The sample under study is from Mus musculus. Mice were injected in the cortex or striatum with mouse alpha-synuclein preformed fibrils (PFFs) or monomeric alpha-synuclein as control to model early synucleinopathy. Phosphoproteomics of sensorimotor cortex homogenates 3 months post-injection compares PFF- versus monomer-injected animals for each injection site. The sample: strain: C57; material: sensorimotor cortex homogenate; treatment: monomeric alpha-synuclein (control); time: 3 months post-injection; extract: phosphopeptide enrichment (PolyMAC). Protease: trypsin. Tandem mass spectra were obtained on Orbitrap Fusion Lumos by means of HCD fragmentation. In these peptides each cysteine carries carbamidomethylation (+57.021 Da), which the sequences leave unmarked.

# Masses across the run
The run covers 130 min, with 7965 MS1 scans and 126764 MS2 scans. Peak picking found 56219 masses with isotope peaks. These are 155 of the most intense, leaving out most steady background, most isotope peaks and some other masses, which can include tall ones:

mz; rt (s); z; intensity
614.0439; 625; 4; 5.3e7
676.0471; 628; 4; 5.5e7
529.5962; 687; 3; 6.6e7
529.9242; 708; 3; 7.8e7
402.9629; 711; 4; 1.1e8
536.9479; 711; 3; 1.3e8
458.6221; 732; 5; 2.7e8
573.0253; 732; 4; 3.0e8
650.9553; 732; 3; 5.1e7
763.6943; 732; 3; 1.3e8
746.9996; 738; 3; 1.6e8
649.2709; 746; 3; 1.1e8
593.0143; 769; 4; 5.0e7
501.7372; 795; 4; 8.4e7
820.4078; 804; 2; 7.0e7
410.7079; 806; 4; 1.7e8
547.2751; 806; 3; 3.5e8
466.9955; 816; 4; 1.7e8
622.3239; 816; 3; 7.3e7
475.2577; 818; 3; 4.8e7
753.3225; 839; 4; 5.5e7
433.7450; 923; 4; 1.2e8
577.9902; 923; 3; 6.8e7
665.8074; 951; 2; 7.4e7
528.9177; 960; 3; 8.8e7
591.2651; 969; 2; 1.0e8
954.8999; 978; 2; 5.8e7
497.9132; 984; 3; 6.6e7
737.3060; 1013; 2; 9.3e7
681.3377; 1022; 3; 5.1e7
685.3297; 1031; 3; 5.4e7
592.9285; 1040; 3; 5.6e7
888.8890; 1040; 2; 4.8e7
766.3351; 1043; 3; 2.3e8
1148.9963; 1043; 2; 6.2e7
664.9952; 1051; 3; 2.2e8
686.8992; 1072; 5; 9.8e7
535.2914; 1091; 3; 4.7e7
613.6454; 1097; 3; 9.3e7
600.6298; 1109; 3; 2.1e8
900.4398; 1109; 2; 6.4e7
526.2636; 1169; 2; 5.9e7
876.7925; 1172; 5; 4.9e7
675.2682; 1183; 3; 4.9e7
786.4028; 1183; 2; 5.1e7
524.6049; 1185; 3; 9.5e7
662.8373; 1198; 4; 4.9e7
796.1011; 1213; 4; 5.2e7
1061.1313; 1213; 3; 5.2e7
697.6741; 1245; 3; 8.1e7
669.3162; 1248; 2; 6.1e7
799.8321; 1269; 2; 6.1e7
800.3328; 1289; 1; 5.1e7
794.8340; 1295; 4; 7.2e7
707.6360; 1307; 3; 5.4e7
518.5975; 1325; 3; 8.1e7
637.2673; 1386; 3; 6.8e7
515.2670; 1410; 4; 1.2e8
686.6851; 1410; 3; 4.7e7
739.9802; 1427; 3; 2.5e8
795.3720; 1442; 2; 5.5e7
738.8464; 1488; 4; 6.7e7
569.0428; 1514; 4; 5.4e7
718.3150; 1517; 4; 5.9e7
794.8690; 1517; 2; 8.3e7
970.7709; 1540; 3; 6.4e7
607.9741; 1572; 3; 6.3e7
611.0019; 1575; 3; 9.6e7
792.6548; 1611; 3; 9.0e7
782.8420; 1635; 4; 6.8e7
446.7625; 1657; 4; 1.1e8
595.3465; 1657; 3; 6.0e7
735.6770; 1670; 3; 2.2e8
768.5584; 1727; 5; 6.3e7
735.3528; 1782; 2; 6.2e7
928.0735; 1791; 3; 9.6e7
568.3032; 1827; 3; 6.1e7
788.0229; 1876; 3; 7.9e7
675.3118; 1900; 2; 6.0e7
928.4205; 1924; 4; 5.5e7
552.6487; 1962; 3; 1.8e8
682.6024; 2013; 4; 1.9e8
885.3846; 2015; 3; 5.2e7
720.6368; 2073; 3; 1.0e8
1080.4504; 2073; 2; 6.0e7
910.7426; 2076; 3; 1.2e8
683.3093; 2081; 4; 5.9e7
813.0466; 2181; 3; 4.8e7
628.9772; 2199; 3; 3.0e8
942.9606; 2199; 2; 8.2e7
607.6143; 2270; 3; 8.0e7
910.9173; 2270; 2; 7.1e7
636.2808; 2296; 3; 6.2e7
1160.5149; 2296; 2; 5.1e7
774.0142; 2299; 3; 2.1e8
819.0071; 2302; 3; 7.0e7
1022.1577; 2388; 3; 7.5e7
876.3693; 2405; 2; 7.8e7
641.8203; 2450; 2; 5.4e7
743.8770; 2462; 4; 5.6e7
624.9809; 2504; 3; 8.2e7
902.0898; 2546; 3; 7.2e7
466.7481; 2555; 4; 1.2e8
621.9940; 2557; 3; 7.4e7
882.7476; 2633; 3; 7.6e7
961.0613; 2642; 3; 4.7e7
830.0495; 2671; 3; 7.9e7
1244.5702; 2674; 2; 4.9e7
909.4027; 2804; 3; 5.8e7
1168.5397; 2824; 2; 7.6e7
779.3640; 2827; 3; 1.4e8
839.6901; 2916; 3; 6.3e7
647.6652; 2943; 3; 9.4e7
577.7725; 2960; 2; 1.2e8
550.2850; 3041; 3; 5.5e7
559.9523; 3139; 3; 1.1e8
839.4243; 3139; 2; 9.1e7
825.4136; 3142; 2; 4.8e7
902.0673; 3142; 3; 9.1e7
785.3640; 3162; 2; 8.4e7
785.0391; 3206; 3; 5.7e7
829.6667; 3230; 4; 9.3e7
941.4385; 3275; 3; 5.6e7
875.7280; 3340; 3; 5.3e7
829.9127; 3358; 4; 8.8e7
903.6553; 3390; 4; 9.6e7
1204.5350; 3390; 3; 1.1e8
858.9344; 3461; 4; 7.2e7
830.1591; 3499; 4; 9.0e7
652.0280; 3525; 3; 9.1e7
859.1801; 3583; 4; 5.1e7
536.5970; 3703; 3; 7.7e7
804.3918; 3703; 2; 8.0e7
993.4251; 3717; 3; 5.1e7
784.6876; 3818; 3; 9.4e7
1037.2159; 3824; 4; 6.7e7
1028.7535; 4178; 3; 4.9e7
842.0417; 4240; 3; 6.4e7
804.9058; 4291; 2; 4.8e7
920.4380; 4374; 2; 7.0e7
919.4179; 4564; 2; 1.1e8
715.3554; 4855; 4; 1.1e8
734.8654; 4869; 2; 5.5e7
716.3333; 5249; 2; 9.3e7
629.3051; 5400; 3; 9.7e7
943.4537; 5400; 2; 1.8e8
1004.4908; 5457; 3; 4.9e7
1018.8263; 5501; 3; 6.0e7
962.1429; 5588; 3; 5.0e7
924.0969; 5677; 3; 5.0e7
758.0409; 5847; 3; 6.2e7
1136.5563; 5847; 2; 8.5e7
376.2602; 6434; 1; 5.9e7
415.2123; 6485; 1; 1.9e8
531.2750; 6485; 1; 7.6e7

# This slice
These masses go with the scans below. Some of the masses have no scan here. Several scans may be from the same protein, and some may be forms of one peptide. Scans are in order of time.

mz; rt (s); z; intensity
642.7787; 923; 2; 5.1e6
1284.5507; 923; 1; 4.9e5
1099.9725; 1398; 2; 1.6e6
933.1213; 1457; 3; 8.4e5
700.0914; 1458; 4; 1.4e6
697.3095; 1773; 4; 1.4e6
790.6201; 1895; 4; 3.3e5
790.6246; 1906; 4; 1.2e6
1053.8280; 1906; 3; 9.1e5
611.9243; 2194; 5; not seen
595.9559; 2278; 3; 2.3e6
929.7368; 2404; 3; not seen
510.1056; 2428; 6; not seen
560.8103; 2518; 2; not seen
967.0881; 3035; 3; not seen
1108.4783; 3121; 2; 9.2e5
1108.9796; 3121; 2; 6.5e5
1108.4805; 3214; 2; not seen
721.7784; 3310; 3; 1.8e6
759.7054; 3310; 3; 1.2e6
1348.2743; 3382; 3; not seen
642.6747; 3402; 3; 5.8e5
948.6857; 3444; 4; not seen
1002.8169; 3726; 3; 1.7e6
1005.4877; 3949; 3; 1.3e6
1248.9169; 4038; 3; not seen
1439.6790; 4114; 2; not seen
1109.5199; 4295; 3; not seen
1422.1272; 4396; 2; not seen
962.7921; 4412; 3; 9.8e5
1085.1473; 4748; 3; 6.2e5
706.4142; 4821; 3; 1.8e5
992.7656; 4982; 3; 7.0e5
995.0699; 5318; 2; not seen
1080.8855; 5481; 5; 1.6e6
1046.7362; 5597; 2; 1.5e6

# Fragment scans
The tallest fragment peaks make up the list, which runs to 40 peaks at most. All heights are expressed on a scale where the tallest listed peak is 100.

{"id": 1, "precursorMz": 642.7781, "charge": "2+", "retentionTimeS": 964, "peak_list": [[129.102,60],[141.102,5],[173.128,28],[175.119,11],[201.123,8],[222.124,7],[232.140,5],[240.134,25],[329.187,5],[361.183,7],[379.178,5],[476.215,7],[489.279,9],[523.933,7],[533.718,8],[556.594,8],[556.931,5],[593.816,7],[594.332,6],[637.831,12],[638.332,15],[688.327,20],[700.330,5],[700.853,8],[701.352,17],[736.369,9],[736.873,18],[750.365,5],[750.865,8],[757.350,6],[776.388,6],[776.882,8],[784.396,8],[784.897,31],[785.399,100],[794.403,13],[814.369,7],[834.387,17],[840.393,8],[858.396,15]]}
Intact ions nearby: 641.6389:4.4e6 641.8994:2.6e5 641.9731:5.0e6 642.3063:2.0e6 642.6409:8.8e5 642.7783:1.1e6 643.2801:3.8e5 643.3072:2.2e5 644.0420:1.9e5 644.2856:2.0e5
Candidate sequences:
* SIQTS[Phospho]PTEEGR, 98%
Protein: Formin-2 (Fmn2, Q9JL04)
Fragment ions: 173.128 a2, 175.119 y1, 201.123 b2, 232.140 y2, 361.183 y3, 379.178 y7-H3PO4^2, 533.718 y9-H2O^2, 688.327 y6, 757.350 y7-H3PO4, 858.396 y8-H3PO4

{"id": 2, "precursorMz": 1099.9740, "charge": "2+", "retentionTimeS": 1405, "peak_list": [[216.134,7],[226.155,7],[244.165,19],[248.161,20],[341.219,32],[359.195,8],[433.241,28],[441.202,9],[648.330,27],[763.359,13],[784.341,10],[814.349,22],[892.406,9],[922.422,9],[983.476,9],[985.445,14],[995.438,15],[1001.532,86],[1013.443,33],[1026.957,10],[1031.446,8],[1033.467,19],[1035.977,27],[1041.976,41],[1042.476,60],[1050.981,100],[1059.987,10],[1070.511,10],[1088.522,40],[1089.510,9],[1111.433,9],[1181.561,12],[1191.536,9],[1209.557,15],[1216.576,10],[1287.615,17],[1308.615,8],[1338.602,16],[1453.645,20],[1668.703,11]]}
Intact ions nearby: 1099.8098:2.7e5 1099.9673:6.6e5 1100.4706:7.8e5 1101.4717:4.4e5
Candidate sequences:
* WAS[Phospho]SREDAGAPVEDSQGQTK, 45%
* WASS[Phospho]REDAGAPVEDSQGQTK, 45%
Positional isomers that this scan does not fully resolve.
Protein: Secretogranin-1 (Chgb, P16014)
Fragment ions under the best match: 248.161 y2, 359.195 y3-NH3, 433.241 y4, 648.330 y6, 763.359 y7, 814.349 b7-H3PO4, 892.406 y8, 922.422 y18-H3PO4^2, 1013.443 b10-H3PO4, 1050.981 parent-H3PO4^2, 1070.511 y10-H2O, 1088.522 y10, 1111.433 b10, 1209.557 b12-H3PO4, 1216.576 y12, 1287.615 y13, 1338.602 b13-H3PO4, 1453.645 b14-H3PO4, 1668.703 b16-H3PO4

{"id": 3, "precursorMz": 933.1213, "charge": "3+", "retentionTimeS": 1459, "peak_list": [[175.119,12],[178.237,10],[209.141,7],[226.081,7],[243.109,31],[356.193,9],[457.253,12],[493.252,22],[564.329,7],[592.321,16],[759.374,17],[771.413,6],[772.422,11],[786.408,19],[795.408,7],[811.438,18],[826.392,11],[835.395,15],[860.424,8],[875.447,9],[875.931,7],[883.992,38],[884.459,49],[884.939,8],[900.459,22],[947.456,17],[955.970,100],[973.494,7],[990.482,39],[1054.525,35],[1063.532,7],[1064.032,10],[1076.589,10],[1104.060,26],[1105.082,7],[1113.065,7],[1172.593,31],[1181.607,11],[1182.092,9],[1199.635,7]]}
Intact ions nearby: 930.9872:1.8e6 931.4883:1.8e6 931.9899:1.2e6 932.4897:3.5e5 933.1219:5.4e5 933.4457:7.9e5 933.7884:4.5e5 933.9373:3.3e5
Candidate sequences:
* NQIHVKS[Phospho]PPREGSQGELTPANSQSR, 90%
Protein: COP9 signalosome complex subunit 1 (Gps1, Q99LD4)
Fragment ions: 175.119 y1, 226.081 b2-NH3, 243.109 b2, 356.193 b3, 493.252 b4, 564.329 a5, 592.321 b5, 759.374 y7, 860.424 y8, 900.459 parent-H3PO4^3, 947.456 y18-NH3^2, 955.970 y18^2, 990.482 y19-H3PO4^2, 1054.525 y20-H3PO4^2, 1104.060 y21-H3PO4^2, 1172.593 y22-H3PO4^2

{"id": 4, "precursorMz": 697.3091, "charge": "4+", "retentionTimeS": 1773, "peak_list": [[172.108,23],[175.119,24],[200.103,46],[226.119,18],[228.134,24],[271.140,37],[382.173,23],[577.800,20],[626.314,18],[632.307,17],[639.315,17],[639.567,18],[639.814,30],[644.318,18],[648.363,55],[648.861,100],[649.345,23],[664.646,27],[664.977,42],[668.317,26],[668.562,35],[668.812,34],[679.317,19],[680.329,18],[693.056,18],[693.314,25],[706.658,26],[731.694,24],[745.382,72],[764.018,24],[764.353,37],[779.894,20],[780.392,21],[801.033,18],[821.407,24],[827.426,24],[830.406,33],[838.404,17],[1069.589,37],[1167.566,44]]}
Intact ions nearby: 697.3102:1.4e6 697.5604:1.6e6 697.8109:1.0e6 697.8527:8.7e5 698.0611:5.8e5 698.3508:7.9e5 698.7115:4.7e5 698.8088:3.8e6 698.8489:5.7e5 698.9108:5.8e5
Candidate sequences:
* QAAQATGS[Phospho]PHTS[Phospho]PTHGGGRPMPMPVR, 75%
* QAAQAT[Phospho]GSPHTS[Phospho]PTHGGGRPMPMPVR, 10%
* anything else, 15%
Positional isomers that this scan does not fully resolve.
Protein: Dystrobrevin (Dtnb, G3UXK0)
Fragment ions under the best match: 172.108 a2, 175.119 y1, 200.103 b2, 271.140 b3, 382.173 b4-NH3, 577.800 y11^2, 664.646 y18^3, 664.977 y18^3 iso1, 693.056 parent-NH3^4, 745.382 y14^2, 779.894 y15-H3PO4^2, 780.392 y15-H3PO4^2 iso1, 827.426 y7

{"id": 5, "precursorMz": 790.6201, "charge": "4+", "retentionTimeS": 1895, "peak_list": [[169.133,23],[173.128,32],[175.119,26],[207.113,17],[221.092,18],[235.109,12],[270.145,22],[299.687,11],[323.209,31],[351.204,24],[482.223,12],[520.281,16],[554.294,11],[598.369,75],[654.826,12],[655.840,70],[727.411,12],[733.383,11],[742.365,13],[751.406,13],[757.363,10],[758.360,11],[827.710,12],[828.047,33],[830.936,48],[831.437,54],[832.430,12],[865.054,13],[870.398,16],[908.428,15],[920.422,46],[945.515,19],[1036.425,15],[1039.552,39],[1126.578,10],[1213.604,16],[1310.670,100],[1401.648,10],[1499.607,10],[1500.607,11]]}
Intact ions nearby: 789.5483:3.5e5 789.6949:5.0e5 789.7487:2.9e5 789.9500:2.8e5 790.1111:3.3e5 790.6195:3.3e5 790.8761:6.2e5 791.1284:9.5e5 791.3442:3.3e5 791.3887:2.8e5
Candidate sequences:
* YGGSVGSRSS[Phospho]PPATDPGPVPSSPSQEPPTKR, 45%
* YGGS[Phospho]VGSRSSPPATDPGPVPSSPSQEPPTKR, 15%
* YGGSVGSRS[Phospho]SPPATDPGPVPSSPSQEPPTKR, 15%
* YGGSVGS[Phospho]RSSPPATDPGPVPSSPSQEPPTKR, 10%
Positional isomers that this scan does not fully resolve.
Protein: UBX domain-containing protein 1 (Ubxn1, Q922Y1)
Fragment ions under the best match: 175.119 y1, 221.092 b2, 270.145 internal PAT, 299.687 y5^2, 351.204 internal PGPV, 482.223 internal PPATD, 520.281 y9^2, 554.294 y16^3, 598.369 y5, 655.840 y12^2, 727.411 y6, 830.936 y16^2, 831.437 y16^2 iso1, 920.422 b10-H3PO4, 1039.552 y9, 1126.578 y10, 1310.670 y12, 1401.648 b15-H3PO4, 1499.607 b15, 1500.607 b15 iso1

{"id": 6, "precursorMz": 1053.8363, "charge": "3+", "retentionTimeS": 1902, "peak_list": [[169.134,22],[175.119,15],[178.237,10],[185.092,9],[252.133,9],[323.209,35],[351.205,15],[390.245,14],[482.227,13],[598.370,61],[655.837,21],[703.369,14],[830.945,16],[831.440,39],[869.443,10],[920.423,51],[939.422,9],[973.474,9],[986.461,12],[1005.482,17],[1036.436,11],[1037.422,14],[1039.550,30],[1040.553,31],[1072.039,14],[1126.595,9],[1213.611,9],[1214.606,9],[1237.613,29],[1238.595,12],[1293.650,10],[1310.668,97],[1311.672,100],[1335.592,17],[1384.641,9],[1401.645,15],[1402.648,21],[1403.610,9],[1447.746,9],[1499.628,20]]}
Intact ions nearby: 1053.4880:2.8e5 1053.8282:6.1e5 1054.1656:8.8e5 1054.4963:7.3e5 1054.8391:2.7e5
Candidate sequences:
* YGGSVGSRSS[Phospho]PPATDPGPVPSSPSQEPPTKR, 50%
* YGGS[Phospho]VGSRSSPPATDPGPVPSSPSQEPPTKR, 20%
* YGGSVGSRS[Phospho]SPPATDPGPVPSSPSQEPPTKR, 10%
* YGGSVGS[Phospho]RSSPPATDPGPVPSSPSQEPPTKR, 10%
Positional isomers that this scan does not fully resolve.
Protein: UBX domain-containing protein 1 (Ubxn1, Q922Y1)
Fragment ions under the best match: 175.119 y1, 185.092 internal PS, 252.133 internal PGP, 351.205 internal PGPV, 482.227 internal PPATD, 598.370 y5, 655.837 y12^2, 830.945 y16^2, 920.423 b10-H3PO4, 1039.550 y9, 1040.553 y9 iso1, 1126.595 y10, 1213.611 y11, 1214.606 y11 iso1, 1293.650 y12-NH3, 1310.668 y12, 1311.672 y12 iso1, 1401.645 b15-H3PO4, 1402.648 b15-H3PO4 iso1, 1499.628 b15

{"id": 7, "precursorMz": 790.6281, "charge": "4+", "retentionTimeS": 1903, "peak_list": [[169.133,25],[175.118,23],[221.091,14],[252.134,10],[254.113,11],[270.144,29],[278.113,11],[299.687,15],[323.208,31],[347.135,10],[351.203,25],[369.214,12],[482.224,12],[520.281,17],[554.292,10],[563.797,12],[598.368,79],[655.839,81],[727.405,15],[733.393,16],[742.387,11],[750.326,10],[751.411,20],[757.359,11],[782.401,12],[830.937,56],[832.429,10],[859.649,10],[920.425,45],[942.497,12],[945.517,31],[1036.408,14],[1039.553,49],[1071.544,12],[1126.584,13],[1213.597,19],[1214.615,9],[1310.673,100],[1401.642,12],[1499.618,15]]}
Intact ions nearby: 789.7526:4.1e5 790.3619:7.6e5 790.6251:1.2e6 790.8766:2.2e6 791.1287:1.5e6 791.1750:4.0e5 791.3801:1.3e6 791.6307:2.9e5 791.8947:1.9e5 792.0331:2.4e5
Candidate sequences:
* YGGSVGSRSS[Phospho]PPATDPGPVPSSPSQEPPTKR, 50%
* YGGSVGS[Phospho]RSSPPATDPGPVPSSPSQEPPTKR, 15%
* YGGSVGSRS[Phospho]SPPATDPGPVPSSPSQEPPTKR, 15%
* YGGS[Phospho]VGSRSSPPATDPGPVPSSPSQEPPTKR, 10%
Positional isomers that this scan does not fully resolve.
Protein: UBX domain-containing protein 1 (Ubxn1, Q922Y1)
Fragment ions under the best match: 175.118 y1, 221.091 b2, 252.134 internal PGP, 270.144 internal PAT, 278.113 b3, 299.687 y5^2, 347.135 b4-H2O, 351.203 internal PGPV, 482.224 internal PPATD, 520.281 y9^2, 554.292 y16^3, 563.797 y10^2, 598.368 y5, 655.839 y12^2, 727.405 y6, 782.401 y15^2, 830.937 y16^2, 920.425 b10-H3PO4, 942.497 y8, 1039.553 y9, 1071.544 y21^2, 1126.584 y10, 1310.673 y12, 1401.642 b15-H3PO4, 1499.618 b15

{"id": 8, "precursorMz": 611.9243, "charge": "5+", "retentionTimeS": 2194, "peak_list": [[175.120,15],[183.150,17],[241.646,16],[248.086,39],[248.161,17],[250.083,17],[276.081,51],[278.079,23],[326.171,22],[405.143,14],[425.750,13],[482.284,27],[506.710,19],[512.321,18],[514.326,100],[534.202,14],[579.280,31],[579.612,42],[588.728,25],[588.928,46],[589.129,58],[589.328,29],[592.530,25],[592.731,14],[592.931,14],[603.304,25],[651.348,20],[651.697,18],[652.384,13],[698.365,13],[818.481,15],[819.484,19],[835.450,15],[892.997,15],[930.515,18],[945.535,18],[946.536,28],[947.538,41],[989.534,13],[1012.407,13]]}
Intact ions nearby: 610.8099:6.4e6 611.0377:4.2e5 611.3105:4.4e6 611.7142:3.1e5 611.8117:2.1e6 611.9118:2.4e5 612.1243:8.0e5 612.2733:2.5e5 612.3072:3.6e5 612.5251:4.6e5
Candidate sequences:
* RAHSAQIAKPIRPGHY[Phospho]PASSPTAVHAVR, 75%
* RAHSAQIAKPIRPGHYPASS[Phospho]PTAVHAVR, 10%
* anything else, 15%
Positional isomers that this scan does not fully resolve.
Protein: Kinesin heavy chain isoform 5C (Kif5c, P28738)
Fragment ions under the best match: 175.120 y1, 241.646 y4^2, 326.171 b6^2, 425.750 y8^2, 482.284 y4, 835.450 b8, 945.535 b9-H2O

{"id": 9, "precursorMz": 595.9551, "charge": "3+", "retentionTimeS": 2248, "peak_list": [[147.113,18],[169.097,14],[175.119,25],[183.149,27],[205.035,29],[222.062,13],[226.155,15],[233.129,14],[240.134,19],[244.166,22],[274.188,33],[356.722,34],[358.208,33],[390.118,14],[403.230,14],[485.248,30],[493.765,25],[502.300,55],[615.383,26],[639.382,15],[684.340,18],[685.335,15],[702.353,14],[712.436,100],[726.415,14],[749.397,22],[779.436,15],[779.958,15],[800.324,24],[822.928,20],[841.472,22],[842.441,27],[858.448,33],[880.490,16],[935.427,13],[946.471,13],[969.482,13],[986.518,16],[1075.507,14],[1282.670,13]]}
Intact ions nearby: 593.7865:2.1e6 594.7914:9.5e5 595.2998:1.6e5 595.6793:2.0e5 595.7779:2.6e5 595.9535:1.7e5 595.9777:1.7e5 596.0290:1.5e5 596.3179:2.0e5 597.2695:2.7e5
Candidate sequences:
* KSSSSS[Phospho]GVPYSPAIPNK, 30%
* KSSSS[Phospho]SGVPYSPAIPNK, 25%
* KSSS[Phospho]SSGVPYSPAIPNK, 25%
* anything else, 20%
Positional isomers that this scan does not fully resolve.
Protein: Exocyst complex component 7 (Exoc7, O35250)
Fragment ions under the best match: 147.113 y1, 358.208 y3, 493.765 y9^2, 639.382 y6, 726.415 y7, 800.324 b8

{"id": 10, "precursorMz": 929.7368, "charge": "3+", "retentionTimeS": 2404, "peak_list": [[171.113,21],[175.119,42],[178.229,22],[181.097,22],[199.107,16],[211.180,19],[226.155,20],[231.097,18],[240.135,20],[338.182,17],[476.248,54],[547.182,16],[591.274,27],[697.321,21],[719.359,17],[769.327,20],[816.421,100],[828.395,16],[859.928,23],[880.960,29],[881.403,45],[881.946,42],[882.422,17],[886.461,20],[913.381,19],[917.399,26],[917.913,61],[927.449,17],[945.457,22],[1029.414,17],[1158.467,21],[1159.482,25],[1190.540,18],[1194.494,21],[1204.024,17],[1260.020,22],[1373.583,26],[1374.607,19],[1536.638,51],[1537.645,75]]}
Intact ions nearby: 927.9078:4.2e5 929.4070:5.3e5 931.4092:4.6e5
Candidate sequences:
* APS[Phospho]RLYQDTRGSYGSDPEEEEYR selected as M+2, 10%
* APSRLYQDTRGSYGS[Phospho]DPEEEEYR selected as M+2, 10%
* APSRLYQDTRGSY[Phospho]GSDPEEEEYR selected as M+2, 5%
* APSRLYQDTRGS[Phospho]YGSDPEEEEYR selected as M+2, 5%
* anything else, 70%
Positional isomers that this scan does not fully resolve.
Protein: Tight junction protein 2 (Tjp2, Q9Z0U1), if the peptide is right
Fragment ions under the best match: 175.119 y1, 338.182 y2

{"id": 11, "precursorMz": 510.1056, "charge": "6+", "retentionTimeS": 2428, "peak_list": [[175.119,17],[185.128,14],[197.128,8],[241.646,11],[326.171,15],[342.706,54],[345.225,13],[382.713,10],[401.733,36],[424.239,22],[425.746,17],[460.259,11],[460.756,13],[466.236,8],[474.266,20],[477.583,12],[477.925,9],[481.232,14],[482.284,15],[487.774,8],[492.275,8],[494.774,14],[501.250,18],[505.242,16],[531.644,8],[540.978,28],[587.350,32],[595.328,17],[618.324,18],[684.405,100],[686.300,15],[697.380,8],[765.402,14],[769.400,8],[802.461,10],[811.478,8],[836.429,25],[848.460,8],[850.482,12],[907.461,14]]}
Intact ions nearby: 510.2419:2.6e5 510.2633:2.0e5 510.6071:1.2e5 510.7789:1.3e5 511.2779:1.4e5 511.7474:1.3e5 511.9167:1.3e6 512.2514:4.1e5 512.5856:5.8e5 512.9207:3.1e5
Candidate sequences:
* RAHSAQIAKPIRPGHY[Phospho]PASSPTAVHAVR, 55%
* RAHSAQIAKPIRPGHYPASS[Phospho]PTAVHAVR, 30%
Positional isomers that this scan does not fully resolve.
Protein: Kinesin heavy chain isoform 5C (Kif5c, P28738)
Fragment ions under the best match: 175.119 y1, 241.646 y4^2, 326.171 b6^2, 345.225 y3, 382.713 b7^2, 425.746 y8^2, 460.259 y9-H2O^2, 460.756 y9-NH3^2, 482.284 y4, 540.978 b15^3, 587.350 b11^2, 802.461 b15-NH3^2, 850.482 y8

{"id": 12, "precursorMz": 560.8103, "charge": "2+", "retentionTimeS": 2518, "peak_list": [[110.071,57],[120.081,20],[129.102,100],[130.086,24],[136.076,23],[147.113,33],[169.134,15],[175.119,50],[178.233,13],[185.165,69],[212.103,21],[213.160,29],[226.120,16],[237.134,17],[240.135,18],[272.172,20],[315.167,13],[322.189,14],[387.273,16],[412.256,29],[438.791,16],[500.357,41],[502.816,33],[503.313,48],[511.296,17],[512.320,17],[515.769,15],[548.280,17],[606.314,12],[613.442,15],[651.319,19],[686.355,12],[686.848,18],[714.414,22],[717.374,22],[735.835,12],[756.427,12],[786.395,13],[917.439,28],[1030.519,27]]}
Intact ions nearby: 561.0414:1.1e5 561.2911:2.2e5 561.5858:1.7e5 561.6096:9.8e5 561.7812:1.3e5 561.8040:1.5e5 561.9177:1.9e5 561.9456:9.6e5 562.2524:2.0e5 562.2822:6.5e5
Candidate sequences: unidentified

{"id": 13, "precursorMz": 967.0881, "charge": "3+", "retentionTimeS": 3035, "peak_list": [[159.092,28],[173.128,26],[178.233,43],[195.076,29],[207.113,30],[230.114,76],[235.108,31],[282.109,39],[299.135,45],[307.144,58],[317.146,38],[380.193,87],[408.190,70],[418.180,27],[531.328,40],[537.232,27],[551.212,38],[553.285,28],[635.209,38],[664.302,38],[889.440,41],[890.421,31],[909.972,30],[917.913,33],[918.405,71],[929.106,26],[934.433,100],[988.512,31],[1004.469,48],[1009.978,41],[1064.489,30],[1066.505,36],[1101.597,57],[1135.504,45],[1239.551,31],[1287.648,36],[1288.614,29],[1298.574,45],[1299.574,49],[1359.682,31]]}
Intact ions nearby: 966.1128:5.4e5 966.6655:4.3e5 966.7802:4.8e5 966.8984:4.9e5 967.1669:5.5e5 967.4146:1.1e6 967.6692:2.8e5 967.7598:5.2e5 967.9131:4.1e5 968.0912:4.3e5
Candidate sequences:
* SAS[Phospho]PDDDLGSSNWEAADLGNEERKQK, 40%
* S[Phospho]ASPDDDLGSSNWEAADLGNEERKQK, 15%
* anything else, 45%
Positional isomers that this scan does not fully resolve.
Protein: Small acidic protein (Smap, Q9R0P4), if the peptide is right
Fragment ions under the best match: 159.092 Imm-W, 934.433 parent-H3PO4^3, 988.512 y8, 1009.978 y18^2, 1066.505 y19^2, 1101.597 y9, 1287.648 y11

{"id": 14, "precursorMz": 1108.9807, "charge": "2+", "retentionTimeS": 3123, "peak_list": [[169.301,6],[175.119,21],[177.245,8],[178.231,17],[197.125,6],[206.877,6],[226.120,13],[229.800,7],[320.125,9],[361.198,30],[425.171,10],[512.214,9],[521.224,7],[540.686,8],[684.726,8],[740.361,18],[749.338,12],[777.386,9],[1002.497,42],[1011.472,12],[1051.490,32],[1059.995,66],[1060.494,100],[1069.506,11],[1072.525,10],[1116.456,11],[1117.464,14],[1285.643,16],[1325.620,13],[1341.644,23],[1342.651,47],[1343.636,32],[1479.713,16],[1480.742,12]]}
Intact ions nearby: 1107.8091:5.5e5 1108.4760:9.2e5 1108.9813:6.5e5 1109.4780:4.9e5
Candidate sequences:
* SSYSSQHGGGVS[Phospho]PQSLSEWR selected as M+1, 90%
Protein: Membrane-associated phosphatidylinositol transfer protein 1 (Pitpnm1, O35954)
Fragment ions: 175.119 y1, 320.125 b3-H2O, 361.198 y2, 425.171 b4, 777.386 y6, 1002.497 y8, 1116.456 b12-H3PO4, 1117.464 b12-H3PO4 iso1, 1341.644 y13-H3PO4, 1342.651 y13-H3PO4 iso1

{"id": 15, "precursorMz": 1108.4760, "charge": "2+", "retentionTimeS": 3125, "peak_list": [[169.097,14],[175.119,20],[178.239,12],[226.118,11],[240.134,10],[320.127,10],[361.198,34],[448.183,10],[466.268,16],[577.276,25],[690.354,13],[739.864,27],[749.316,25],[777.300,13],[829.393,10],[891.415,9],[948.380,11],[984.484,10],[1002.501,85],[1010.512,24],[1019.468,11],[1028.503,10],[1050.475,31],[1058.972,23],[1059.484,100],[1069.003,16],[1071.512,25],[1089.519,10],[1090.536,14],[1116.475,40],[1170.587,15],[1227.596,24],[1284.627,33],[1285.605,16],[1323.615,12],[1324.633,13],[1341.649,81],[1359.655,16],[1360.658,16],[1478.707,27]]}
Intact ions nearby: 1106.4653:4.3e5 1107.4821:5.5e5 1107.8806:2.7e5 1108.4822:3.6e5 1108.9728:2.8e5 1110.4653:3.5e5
Candidate sequences:
* SSYSSQHGGGVS[Phospho]PQSLSEWR, 99%
Protein: Membrane-associated phosphatidylinositol transfer protein 1 (Pitpnm1, O35954)
Fragment ions: 175.119 y1, 226.118 internal PQ, 320.127 b3-H2O, 361.198 y2, 577.276 y4, 690.354 y5, 739.864 y14-H3PO4^2, 948.380 b10, 984.484 y8-H2O, 1002.501 y8, 1059.484 parent-H3PO4^2, 1071.512 y9-H3PO4, 1116.475 b12-H3PO4, 1170.587 y10-H3PO4, 1284.627 y12-H3PO4, 1341.649 y13-H3PO4, 1478.707 y14-H3PO4

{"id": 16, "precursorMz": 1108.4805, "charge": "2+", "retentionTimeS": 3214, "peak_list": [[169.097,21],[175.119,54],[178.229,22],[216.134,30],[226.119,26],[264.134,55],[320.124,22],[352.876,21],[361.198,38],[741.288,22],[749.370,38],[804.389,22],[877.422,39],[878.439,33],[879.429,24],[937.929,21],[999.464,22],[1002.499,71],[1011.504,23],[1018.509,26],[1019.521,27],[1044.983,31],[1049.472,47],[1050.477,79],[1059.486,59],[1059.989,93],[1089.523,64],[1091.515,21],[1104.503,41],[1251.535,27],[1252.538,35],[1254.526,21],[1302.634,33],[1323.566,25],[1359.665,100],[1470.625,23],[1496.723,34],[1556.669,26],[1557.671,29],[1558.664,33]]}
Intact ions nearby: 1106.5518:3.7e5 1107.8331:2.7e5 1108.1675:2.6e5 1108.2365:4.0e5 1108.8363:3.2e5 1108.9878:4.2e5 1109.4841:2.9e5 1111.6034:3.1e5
Candidate sequences:
* S[Phospho]SYSSQHGGGVSPQSLSEWR, 45%
* SSYSS[Phospho]QHGGGVSPQSLSEWR, 20%
* SSYS[Phospho]SQHGGGVSPQSLSEWR, 10%
* SS[Phospho]YSSQHGGGVSPQSLSEWR, 10%
Positional isomers that this scan does not fully resolve.
Protein: Membrane-associated phosphatidylinositol transfer protein 1 (Pitpnm1, O35954)
Fragment ions under the best match: 175.119 y1, 320.124 b3-H3PO4, 361.198 y2, 1002.499 y8, 1059.486 parent-H3PO4^2, 1059.989 parent-H3PO4^2 iso1, 1089.523 y9, 1302.634 y12, 1359.665 y13, 1496.723 y14

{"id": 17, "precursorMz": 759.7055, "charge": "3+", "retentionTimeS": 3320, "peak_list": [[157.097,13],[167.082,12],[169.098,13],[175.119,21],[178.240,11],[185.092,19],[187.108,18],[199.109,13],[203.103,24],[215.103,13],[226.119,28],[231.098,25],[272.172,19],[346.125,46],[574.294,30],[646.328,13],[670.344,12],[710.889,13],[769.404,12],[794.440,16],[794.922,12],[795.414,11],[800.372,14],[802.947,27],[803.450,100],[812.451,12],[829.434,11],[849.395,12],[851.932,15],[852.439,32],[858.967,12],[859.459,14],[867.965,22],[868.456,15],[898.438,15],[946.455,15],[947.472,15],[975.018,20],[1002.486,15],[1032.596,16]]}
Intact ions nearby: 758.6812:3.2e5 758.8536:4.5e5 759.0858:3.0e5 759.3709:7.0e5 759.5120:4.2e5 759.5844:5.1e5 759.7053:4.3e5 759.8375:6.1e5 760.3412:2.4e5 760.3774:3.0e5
Candidate sequences: no peptide assigned

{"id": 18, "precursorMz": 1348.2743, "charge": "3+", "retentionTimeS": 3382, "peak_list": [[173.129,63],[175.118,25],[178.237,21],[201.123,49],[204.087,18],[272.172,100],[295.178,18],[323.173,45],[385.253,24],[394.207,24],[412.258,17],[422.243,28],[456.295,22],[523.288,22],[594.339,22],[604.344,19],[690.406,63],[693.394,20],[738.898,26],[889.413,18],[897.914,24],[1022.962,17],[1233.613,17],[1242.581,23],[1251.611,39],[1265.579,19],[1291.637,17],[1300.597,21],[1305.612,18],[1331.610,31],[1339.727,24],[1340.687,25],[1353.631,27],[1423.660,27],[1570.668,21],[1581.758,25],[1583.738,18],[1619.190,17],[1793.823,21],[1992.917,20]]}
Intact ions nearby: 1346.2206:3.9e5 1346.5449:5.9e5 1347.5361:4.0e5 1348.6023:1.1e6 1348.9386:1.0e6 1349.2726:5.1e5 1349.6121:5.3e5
Candidate sequences:
* TVVGPSVAPGNTAPS[Phospho]PSSPTS[Phospho]PTPDGTASSEMNNPHAIPR, 15%
* TVVGPS[Phospho]VAPGNTAPSPSSPTS[Phospho]PTPDGTASSEMNNPHAIPR, 10%
* TVVGPSVAPGNTAPS[Phospho]PSS[Phospho]PTSPTPDGTASSEMNNPHAIPR, 10%
* TVVGPS[Phospho]VAPGNTAPSPSS[Phospho]PTSPTPDGTASSEMNNPHAIPR, 10%
* anything else, 55%
Positional isomers that this scan does not fully resolve.
Protein: Protein numb homolog (Numb, Q9QZS3), if the peptide is right
Fragment ions under the best match: 173.129 a2, 175.118 y1, 201.123 b2, 272.172 y2, 385.253 y3, 394.207 y7-NH3^2, 456.295 y4, 523.288 b6-H2O, 690.406 y6, 693.394 b8-H2O, 1265.579 y25-H3PO4^2, 1423.660 y13, 1581.758 y15, 1793.823 y17

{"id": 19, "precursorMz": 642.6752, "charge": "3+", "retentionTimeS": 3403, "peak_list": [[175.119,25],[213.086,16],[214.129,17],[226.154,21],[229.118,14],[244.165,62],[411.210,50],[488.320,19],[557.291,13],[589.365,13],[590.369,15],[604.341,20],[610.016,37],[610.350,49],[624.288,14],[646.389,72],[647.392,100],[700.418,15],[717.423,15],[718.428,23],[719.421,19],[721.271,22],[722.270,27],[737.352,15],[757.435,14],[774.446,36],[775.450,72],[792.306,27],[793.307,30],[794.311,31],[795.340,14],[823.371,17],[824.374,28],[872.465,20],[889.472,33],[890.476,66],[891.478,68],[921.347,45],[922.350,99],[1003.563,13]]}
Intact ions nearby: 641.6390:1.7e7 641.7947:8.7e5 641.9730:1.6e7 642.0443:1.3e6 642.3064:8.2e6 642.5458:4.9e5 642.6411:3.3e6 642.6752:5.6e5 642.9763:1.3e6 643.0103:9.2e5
Candidate sequences:
* KPAQTLVS[Phospho]PSHLLTEPK, 30%
* KPAQTLVSPS[Phospho]HLLTEPK, 20%
* KPAQT[Phospho]LVSPSHLLTEPK, 5%
* anything else, 45%
Positional isomers that this scan does not fully resolve.
Protein: Coiled-coil and C2 domain-containing protein 1B (Cc2d1b, Q8BRN9), if the peptide is right
Fragment ions under the best match: 226.154 b2, 229.118 y4-NH3^2, 244.165 y2, 610.016 parent-H3PO4^3, 610.350 parent-H3PO4^3 iso1, 700.418 y6, 1003.563 y9-H2O

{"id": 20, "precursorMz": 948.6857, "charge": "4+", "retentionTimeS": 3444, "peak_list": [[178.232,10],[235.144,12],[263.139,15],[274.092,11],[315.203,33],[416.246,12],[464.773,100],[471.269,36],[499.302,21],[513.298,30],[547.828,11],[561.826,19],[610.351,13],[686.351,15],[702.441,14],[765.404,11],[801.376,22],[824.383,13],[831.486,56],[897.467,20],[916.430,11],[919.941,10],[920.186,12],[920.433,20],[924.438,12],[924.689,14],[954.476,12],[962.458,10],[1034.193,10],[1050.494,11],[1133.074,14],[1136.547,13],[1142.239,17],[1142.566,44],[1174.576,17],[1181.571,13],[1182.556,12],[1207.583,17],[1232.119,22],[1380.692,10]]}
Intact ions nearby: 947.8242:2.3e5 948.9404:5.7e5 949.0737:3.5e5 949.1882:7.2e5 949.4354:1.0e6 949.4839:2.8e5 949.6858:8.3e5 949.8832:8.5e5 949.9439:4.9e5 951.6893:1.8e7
Candidate sequences:
* VYYFNHITNASQWERPS[Phospho]GGSTVGGSSKN[Deamidated]GQGEPAK, 55%
* anything else, 45%
Protein: Peptidyl-prolyl cis-trans isomerase NIMA-interacting 1 (Pin1, Q9QUR7), if the peptide is right
Fragment ions: 235.144 a2, 263.139 b2, 315.203 y3, 686.351 y7, 801.376 y8, 824.383 b6, 920.433 b7-NH3

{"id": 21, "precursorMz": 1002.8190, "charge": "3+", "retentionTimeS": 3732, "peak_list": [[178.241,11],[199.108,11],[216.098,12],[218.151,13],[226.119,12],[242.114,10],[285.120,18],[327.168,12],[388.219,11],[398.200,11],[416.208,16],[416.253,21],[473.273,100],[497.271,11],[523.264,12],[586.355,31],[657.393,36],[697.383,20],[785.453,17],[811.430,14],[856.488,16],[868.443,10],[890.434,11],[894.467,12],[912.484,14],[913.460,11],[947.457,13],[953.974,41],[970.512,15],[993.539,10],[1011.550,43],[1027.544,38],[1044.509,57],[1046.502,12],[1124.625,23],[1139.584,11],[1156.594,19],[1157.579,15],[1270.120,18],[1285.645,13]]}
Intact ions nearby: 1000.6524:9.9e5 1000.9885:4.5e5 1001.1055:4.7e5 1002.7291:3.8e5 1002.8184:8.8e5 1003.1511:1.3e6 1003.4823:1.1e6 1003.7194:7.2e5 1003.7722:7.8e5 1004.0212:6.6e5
Candidate sequences:
* KSAEPLANTVLAS[Phospho]ETEEEGNAQALGPTAK, 80%
* KSAEPLANTVLASET[Phospho]EEEGNAQALGPTAK, 20%
Positional isomers that this scan does not fully resolve.
Protein: Treacle protein (Tcof1, O08784)
Fragment ions under the best match: 199.108 b2-NH3, 216.098 internal NT, 218.151 y2, 327.168 internal GPTA, 388.219 a4, 398.200 b4-H2O, 416.208 b4, 416.253 y4, 473.273 y5, 497.271 b10-H2O^2, 586.355 y6, 657.393 y7, 697.383 b7, 785.453 y8, 811.430 b8, 856.488 y9, 894.467 b9-H2O, 912.484 b9, 970.512 y10, 993.539 b10-H2O, 1011.550 b10, 1027.544 y11, 1124.625 b11, 1139.584 y12-NH3, 1156.594 y12, 1285.645 y13

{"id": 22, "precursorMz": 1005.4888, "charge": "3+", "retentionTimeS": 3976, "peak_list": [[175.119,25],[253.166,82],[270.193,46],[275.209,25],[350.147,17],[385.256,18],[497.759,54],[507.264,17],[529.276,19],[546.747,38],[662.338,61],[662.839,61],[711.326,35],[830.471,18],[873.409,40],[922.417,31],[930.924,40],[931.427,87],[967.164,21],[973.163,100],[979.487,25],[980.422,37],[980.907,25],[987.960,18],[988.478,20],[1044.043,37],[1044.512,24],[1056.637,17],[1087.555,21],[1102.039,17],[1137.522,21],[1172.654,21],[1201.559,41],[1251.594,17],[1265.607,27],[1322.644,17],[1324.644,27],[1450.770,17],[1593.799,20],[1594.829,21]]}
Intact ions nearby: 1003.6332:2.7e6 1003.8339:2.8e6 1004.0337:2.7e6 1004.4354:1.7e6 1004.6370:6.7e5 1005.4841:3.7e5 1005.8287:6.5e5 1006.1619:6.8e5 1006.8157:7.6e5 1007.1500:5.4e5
Candidate sequences:
* LRPSRS[Phospho]AEDLTDGSYDDILNAEQLKK, 50%
* LRPS[Phospho]RSAEDLTDGSYDDILNAEQLKK, 40%
Positional isomers that this scan does not fully resolve.
Protein: Armadillo repeat-containing protein 10 (Armc10, Q9D0L7)
Fragment ions under the best match: 175.119 b3-H2O^2, 253.166 b2-NH3, 270.193 b2, 275.209 y2, 497.759 b9-H3PO4^2, 546.747 b9^2, 662.338 b12-H3PO4^2, 662.839 b12-H3PO4^2 iso1, 711.326 b12^2, 830.471 y7, 873.409 b16-H3PO4^2, 930.924 b17-H3PO4^2, 931.427 b17-H3PO4^2 iso1, 1056.637 y9, 1593.799 y14

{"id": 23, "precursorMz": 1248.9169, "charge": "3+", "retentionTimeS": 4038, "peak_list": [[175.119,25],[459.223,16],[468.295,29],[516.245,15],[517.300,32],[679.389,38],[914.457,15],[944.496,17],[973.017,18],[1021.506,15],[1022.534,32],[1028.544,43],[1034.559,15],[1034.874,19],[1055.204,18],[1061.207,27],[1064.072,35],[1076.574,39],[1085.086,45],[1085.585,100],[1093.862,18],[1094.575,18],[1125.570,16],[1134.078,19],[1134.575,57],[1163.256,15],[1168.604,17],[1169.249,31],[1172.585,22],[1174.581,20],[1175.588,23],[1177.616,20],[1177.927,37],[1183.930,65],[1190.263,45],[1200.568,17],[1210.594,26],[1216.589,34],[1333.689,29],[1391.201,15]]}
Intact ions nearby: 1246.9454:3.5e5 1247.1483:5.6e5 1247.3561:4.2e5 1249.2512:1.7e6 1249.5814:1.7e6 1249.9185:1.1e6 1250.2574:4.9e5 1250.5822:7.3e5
Candidate sequences:
* GMYDGPVFDLTTT[Phospho]PKGGTPAGSTRGS[Phospho]PTRPNPPVR, 30%
* GMY[Phospho]DGPVFDLTTTPKGGTPAGSTRGS[Phospho]PTRPNPPVR, 5%
* GMYDGPVFDLTTT[Phospho]PKGGT[Phospho]PAGSTRGSPTRPNPPVR, 5%
* anything else, 60%
Positional isomers that this scan does not fully resolve.
Protein: Dihydropyrimidinase-related protein 3 (Dpysl3, Q62188), if the peptide is right
Fragment ions under the best match: 175.119 y1, 459.223 internal PVFD, 468.295 y4, 517.300 y9^2, 679.389 y6, 1021.506 y20^2, 1085.086 y22-H3PO4^2, 1085.585 y22-H3PO4^2 iso1, 1125.570 y22-NH3^2, 1134.078 y22^2, 1175.588 y23-H3PO4^2

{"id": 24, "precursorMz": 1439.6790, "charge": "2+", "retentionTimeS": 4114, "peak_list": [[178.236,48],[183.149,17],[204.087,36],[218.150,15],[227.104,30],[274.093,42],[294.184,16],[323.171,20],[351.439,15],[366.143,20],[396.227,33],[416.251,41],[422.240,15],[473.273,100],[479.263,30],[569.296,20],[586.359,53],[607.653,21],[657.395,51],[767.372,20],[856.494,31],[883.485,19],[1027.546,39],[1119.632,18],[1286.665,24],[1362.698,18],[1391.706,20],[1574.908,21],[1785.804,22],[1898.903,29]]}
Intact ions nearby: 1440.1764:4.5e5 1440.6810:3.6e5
Candidate sequences:
* SAEPLANTVLAS[Phospho]ETEEEGNAQALGPTAK, 45%
* SAEPLANTVLASET[Phospho]EEEGNAQALGPTAK, 35%
* SAEPLANT[Phospho]VLASETEEEGNAQALGPTAK, 10%
Positional isomers that this scan does not fully resolve.
Protein: Treacle protein (Tcof1, O08784)
Fragment ions under the best match: 218.150 y2, 227.104 internal EP, 396.227 internal PLAN, 416.251 y4, 473.273 y5, 569.296 b6, 586.359 y6, 657.395 y7, 856.494 y9, 1027.546 y11

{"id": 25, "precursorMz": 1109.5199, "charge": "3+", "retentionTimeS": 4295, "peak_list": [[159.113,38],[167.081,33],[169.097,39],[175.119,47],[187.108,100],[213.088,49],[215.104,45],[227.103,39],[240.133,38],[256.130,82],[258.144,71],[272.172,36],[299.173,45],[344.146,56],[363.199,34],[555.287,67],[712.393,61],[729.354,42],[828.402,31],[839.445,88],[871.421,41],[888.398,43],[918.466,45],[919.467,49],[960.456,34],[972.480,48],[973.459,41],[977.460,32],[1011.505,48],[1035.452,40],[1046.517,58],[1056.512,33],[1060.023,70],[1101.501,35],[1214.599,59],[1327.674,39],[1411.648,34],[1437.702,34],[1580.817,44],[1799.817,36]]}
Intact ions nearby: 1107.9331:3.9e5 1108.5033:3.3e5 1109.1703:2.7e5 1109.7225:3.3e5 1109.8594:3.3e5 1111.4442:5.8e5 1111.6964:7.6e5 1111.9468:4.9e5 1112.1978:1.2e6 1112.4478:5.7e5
Candidate sequences:
* ATTLVTSKEDTSSCS[Phospho]PPGVLLEKDYEVYR selected as M+1, 40%
* ATTLVTSKEDTSS[Phospho]CSPPGVLLEKDYEVYR selected as M+1, 10%
* ATTLVTSKEDTS[Phospho]SCSPPGVLLEKDYEVYR selected as M+1, 10%
* ATT[Phospho]LVTSKEDTSSCSPPGVLLEKDYEVYR selected as M+1, 10%
* anything else, 30%
Positional isomers that this scan does not fully resolve.
Protein: Rho GTPase-activating protein 39 (Arhgap39, P59281), if the peptide is right
Fragment ions under the best match: 175.119 y1, 256.130 b3-H2O, 729.354 y5, 839.445 y14^2, 972.480 y7, 1046.517 b10, 1101.501 y8, 1214.599 y9, 1327.674 y10, 1411.648 y24-H2O^2, 1580.817 y13

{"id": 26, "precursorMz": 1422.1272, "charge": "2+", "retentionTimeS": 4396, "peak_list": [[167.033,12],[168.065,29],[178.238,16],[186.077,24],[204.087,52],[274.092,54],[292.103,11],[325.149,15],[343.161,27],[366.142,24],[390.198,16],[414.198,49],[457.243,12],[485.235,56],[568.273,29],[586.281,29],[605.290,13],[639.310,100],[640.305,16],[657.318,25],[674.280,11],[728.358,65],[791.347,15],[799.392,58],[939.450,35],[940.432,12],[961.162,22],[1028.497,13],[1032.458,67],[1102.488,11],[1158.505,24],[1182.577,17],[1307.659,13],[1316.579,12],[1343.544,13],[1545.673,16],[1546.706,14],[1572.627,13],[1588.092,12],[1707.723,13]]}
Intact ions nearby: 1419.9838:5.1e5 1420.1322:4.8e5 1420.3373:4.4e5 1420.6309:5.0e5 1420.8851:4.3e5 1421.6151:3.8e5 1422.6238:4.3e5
Candidate sequences:
* [Acetyl]-AASAAATAAASAATAASAASGS[Phospho]PGSGEGSAGGEK, 85%
* anything else, 15%
Protein: Transcription intermediary factor 1-beta (Trim28, Q62318)
Fragment ions: 325.149 b4-H2O, 343.161 b4, 390.198 y4, 414.198 b5, 457.243 a6, 485.235 b6, 568.273 b7-H2O, 586.281 b7, 605.290 y7, 639.310 b8-H2O, 657.318 b8, 728.358 b9, 791.347 y9, 799.392 b10, 939.450 b12-H2O, 1028.497 b13, 1032.458 y12, 1158.505 y14-H3PO4, 1182.577 b15-H2O, 1316.579 y16-H3PO4, 1545.673 y19-H3PO4, 1572.627 y18

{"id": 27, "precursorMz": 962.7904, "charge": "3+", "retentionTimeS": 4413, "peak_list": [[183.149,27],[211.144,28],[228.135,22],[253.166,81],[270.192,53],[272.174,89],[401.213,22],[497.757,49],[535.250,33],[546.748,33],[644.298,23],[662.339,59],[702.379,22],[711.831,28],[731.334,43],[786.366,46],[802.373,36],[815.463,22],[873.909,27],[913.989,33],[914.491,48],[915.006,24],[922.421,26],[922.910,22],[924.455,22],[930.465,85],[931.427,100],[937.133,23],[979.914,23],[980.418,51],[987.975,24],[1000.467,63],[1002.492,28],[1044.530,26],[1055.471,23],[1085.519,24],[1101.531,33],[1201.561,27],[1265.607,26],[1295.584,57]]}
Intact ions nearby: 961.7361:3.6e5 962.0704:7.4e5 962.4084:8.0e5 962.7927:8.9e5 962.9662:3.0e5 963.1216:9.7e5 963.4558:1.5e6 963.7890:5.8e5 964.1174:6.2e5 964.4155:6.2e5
Candidate sequences:
* LRPSRS[Phospho]AEDLTDGSYDDILNAEQLK, 45%
* LRPS[Phospho]RSAEDLTDGSYDDILNAEQLK, 40%
Positional isomers that this scan does not fully resolve.
Protein: Armadillo repeat-containing protein 10 (Armc10, Q9D0L7)
Fragment ions under the best match: 253.166 b2-NH3, 270.192 b2, 497.757 b9-H3PO4^2, 546.748 b9^2, 662.339 b12-H3PO4^2, 702.379 y6, 731.334 b13-NH3^2, 815.463 y7, 979.914 b17^2, 980.418 b17^2 iso1

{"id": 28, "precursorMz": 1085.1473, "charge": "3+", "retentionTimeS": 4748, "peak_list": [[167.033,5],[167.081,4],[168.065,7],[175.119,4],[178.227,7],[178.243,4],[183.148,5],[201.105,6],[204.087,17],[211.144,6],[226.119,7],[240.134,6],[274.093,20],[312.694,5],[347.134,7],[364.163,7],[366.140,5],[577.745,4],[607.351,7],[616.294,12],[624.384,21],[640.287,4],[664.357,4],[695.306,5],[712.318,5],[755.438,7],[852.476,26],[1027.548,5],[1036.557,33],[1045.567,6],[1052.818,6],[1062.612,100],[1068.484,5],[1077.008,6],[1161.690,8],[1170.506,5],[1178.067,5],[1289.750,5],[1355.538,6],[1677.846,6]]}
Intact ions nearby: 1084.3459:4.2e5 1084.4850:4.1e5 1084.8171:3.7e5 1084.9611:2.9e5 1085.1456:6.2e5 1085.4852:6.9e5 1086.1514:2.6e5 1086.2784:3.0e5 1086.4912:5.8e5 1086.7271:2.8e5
Candidate sequences:
* QRGS[Phospho]WDSQQDGSGYESDGAVPLPMPGPVVR selected as M+1, 40%
* QRGSWDS[Phospho]QQDGSGYESDGAVPLPMPGPVVR selected as M+1, 20%
* QRGSWDSQQDGSGYES[Phospho]DGAVPLPMPGPVVR selected as M+1, 10%
* QRGSWDSQQDGSGY[Phospho]ESDGAVPLPMPGPVVR selected as M+1, 10%
* anything else, 20%
Positional isomers that this scan does not fully resolve.
Protein: Rho GTPase-activating protein 39 (Arhgap39, P59281), if the peptide is right
Fragment ions under the best match: 175.119 y1, 183.148 internal PL-CO, 211.144 internal PL, 312.694 y6^2, 607.351 y6-NH3, 624.384 y6, 712.318 b6-H3PO4, 755.438 y7, 852.476 y8, 1045.567 y10-NH3, 1062.612 y10, 1161.690 y11, 1170.506 b10-H3PO4, 1289.750 y13

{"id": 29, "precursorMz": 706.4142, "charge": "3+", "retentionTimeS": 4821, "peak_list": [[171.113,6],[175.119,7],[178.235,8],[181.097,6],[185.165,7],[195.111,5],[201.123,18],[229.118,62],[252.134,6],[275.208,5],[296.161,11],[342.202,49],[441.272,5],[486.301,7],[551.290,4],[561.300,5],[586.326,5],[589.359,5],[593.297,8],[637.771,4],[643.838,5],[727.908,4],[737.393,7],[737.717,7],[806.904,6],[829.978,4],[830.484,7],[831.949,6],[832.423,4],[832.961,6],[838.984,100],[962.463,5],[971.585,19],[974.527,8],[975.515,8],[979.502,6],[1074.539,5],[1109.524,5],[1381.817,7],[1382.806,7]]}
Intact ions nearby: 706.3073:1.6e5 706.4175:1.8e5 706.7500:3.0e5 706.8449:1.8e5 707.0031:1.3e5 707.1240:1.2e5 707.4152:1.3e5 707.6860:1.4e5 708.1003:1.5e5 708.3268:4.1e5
Candidate sequences:
* VELVPPTPAEIPTAIQSVKK, 90%
Protein: ATP synthase F(0) complex subunit g, mitochondrial (Atp5mg, Q9CPQ8)
Fragment ions: 195.111 internal PP, 201.123 a2, 229.118 b2, 275.208 y2, 296.161 internal PPT, 342.202 b3, 441.272 b4, 486.301 y9^2, 589.359 y5, 829.978 y16-H2O^2, 830.484 y16-NH3^2, 838.984 y16^2, 971.585 y9, 1381.817 y13

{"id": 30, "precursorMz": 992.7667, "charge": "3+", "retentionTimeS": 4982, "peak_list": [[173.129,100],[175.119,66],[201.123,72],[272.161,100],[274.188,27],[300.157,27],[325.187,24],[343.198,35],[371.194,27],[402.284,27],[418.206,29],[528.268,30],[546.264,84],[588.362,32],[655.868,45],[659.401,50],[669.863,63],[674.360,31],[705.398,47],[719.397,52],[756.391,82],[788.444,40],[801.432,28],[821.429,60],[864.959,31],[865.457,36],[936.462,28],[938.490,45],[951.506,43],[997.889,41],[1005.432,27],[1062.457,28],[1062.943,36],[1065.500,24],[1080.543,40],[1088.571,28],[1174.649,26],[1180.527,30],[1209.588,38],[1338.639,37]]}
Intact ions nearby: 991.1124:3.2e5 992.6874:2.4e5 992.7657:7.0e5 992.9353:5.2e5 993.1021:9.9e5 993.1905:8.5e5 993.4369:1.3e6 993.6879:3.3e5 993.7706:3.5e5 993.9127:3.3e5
Candidate sequences:
* SLAALDALNT[Phospho]DDENDEEEYEAWKVR, 99%
Protein: Microfibrillar-associated protein 1A (Mfap1a, C0HKD8)
Fragment ions: 173.129 a2, 175.119 y1, 201.123 b2, 272.161 b3, 274.188 y2, 300.157 internal ALD, 325.187 b4-H2O, 343.198 b4, 371.194 internal AALD, 402.284 y3, 588.362 y4, 659.401 y5, 788.444 y6, 951.506 y7, 1005.432 y16-H3PO4^2, 1062.457 y17-H3PO4^2, 1080.543 y8, 1209.588 y9, 1338.639 y10

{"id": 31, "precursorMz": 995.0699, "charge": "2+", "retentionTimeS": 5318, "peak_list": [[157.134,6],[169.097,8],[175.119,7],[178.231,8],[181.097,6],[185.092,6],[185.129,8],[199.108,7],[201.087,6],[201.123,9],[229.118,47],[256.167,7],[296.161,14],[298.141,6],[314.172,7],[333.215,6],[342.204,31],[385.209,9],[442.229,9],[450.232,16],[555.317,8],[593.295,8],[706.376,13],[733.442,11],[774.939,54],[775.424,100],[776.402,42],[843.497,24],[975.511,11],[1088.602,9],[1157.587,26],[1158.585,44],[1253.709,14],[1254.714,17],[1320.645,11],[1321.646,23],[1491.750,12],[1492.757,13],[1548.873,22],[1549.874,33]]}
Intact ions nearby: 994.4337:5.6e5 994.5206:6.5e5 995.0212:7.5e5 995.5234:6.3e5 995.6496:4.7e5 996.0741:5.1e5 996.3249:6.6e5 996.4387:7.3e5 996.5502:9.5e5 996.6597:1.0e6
Relative to scan 29, the neutral mass is about 128.10 Da lighter. Shared peaks include scan 29's b2 and b3. Shifted by that mass, divided by the ion's charge: that scan's y9 to 843.497 (y8 here), y13 to 1253.709 (y12 here), y16^2 to 774.939 (y15^2 here).
Candidate sequences:
* VELVPPTPAEIPTAIQSVK, 90%
Protein: ATP synthase F(0) complex subunit g, mitochondrial (Atp5mg, Q9CPQ8)
Fragment ions: 201.123 a2, 229.118 b2, 296.161 internal PPT, 298.141 internal PAE, 314.172 internal AEI, 333.215 y3, 342.204 b3, 593.295 internal PPTPAE, 774.939 y15^2, 843.497 y8, 1253.709 y12, 1254.714 y12 iso1, 1548.873 y15, 1549.874 y15 iso1
Probably co-isolated: AIAELGIYPAVDPLDSTSR (2+), giving 175.119 y1, 185.129 b2, 256.167 b3, 385.209 b4, 450.232 y4, 555.317 b6, 1157.587 y11, 1320.645 y12

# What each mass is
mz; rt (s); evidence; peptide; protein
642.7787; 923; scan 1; SIQTS[Phospho]PTEEGR; Fmn2
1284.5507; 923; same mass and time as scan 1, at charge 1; SIQTS[Phospho]PTEEGR; Fmn2
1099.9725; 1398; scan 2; WAS[Phospho]SREDAGAPVEDSQGQTK (site uncertain); Chgb
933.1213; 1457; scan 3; NQIHVKS[Phospho]PPREGSQGELTPANSQSR; Gps1
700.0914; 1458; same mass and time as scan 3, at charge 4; NQIHVKS[Phospho]PPREGSQGELTPANSQSR; Gps1
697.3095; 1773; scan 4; QAAQATGS[Phospho]PHTS[Phospho]PTHGGGRPMPMPVR (site uncertain); Dtnb
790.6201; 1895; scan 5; YGGSVGSRSS[Phospho]PPATDPGPVPSSPSQEPPTKR (site uncertain); Ubxn1
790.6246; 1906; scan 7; YGGSVGSRSS[Phospho]PPATDPGPVPSSPSQEPPTKR (site uncertain); Ubxn1
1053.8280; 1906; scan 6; YGGSVGSRSS[Phospho]PPATDPGPVPSSPSQEPPTKR (site uncertain); Ubxn1
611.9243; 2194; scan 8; RAHSAQIAKPIRPGHY[Phospho]PASSPTAVHAVR (site uncertain); Kif5c
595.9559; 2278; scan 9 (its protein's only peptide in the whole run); KSSSSS[Phospho]GVPYSPAIPNK (site uncertain); Exoc7 (rests on one peptide)
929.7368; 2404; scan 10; APS[Phospho]RLYQDTRGSYGSDPEEEEYR selected as M+2 (only a guess); Tjp2, if the peptide is right
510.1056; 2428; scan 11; RAHSAQIAKPIRPGHY[Phospho]PASSPTAVHAVR (site uncertain); Kif5c
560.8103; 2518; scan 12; unknown; -
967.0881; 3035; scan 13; SAS[Phospho]PDDDLGSSNWEAADLGNEERKQK (only a guess); Smap, if the peptide is right
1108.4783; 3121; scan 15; SSYSSQHGGGVS[Phospho]PQSLSEWR; Pitpnm1
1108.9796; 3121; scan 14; SSYSSQHGGGVS[Phospho]PQSLSEWR selected as M+1; Pitpnm1
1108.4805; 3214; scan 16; S[Phospho]SYSSQHGGGVSPQSLSEWR (site uncertain); Pitpnm1
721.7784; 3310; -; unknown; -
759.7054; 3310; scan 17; unknown; -
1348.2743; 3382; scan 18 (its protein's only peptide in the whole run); TVVGPSVAPGNTAPS[Phospho]PSSPTS[Phospho]PTPDGTASSEMNNPHAIPR (only a guess); Numb, if the peptide is right (rests on one peptide)
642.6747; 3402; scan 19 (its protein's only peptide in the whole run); KPAQTLVS[Phospho]PSHLLTEPK (only a guess); Cc2d1b, if the peptide is right (rests on one peptide)
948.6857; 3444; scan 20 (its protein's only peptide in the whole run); VYYFNHITNASQWERPS[Phospho]GGSTVGGSSKN[Deamidated]GQGEPAK (uncertain); Pin1, if the peptide is right (rests on one peptide)
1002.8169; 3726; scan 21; KSAEPLANTVLAS[Phospho]ETEEEGNAQALGPTAK (site uncertain); Tcof1
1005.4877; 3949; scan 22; LRPSRS[Phospho]AEDLTDGSYDDILNAEQLKK (site uncertain); Armc10
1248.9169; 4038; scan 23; GMYDGPVFDLTTT[Phospho]PKGGTPAGSTRGS[Phospho]PTRPNPPVR (only a guess); Dpysl3, if the peptide is right
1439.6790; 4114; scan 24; SAEPLANTVLAS[Phospho]ETEEEGNAQALGPTAK (site uncertain); Tcof1
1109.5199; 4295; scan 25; ATTLVTSKEDTSSCS[Phospho]PPGVLLEKDYEVYR selected as M+1 (only a guess); Arhgap39, if the peptide is right
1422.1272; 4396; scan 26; [Acetyl]-AASAAATAAASAATAASAASGS[Phospho]PGSGEGSAGGEK; Trim28
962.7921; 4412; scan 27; LRPSRS[Phospho]AEDLTDGSYDDILNAEQLK (site uncertain); Armc10
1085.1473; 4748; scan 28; QRGS[Phospho]WDSQQDGSGYESDGAVPLPMPGPVVR selected as M+1 (only a guess); Arhgap39, if the peptide is right
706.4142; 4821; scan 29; VELVPPTPAEIPTAIQSVKK; Atp5mg
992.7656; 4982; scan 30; SLAALDALNT[Phospho]DDENDEEEYEAWKVR; Mfap1a
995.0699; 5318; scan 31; VELVPPTPAEIPTAIQSVK; Atp5mg
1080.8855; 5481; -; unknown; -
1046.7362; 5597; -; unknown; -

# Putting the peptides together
- Scans 21 and 24: 2 peptides of Treacle protein (Tcof1, O08784). These scans cover residues 157-185 of its 1320 residues.
- Scans 22 and 27: 2 peptides of Armadillo repeat-containing protein 10 (Armc10, Q9D0L7). These scans cover residues 38-63 of its 306 residues.
- Scans 29 and 31: 2 peptides of ATP synthase F(0) complex subunit g, mitochondrial (Atp5mg, Q9CPQ8). These scans cover residues 36-55 of its 103 residues.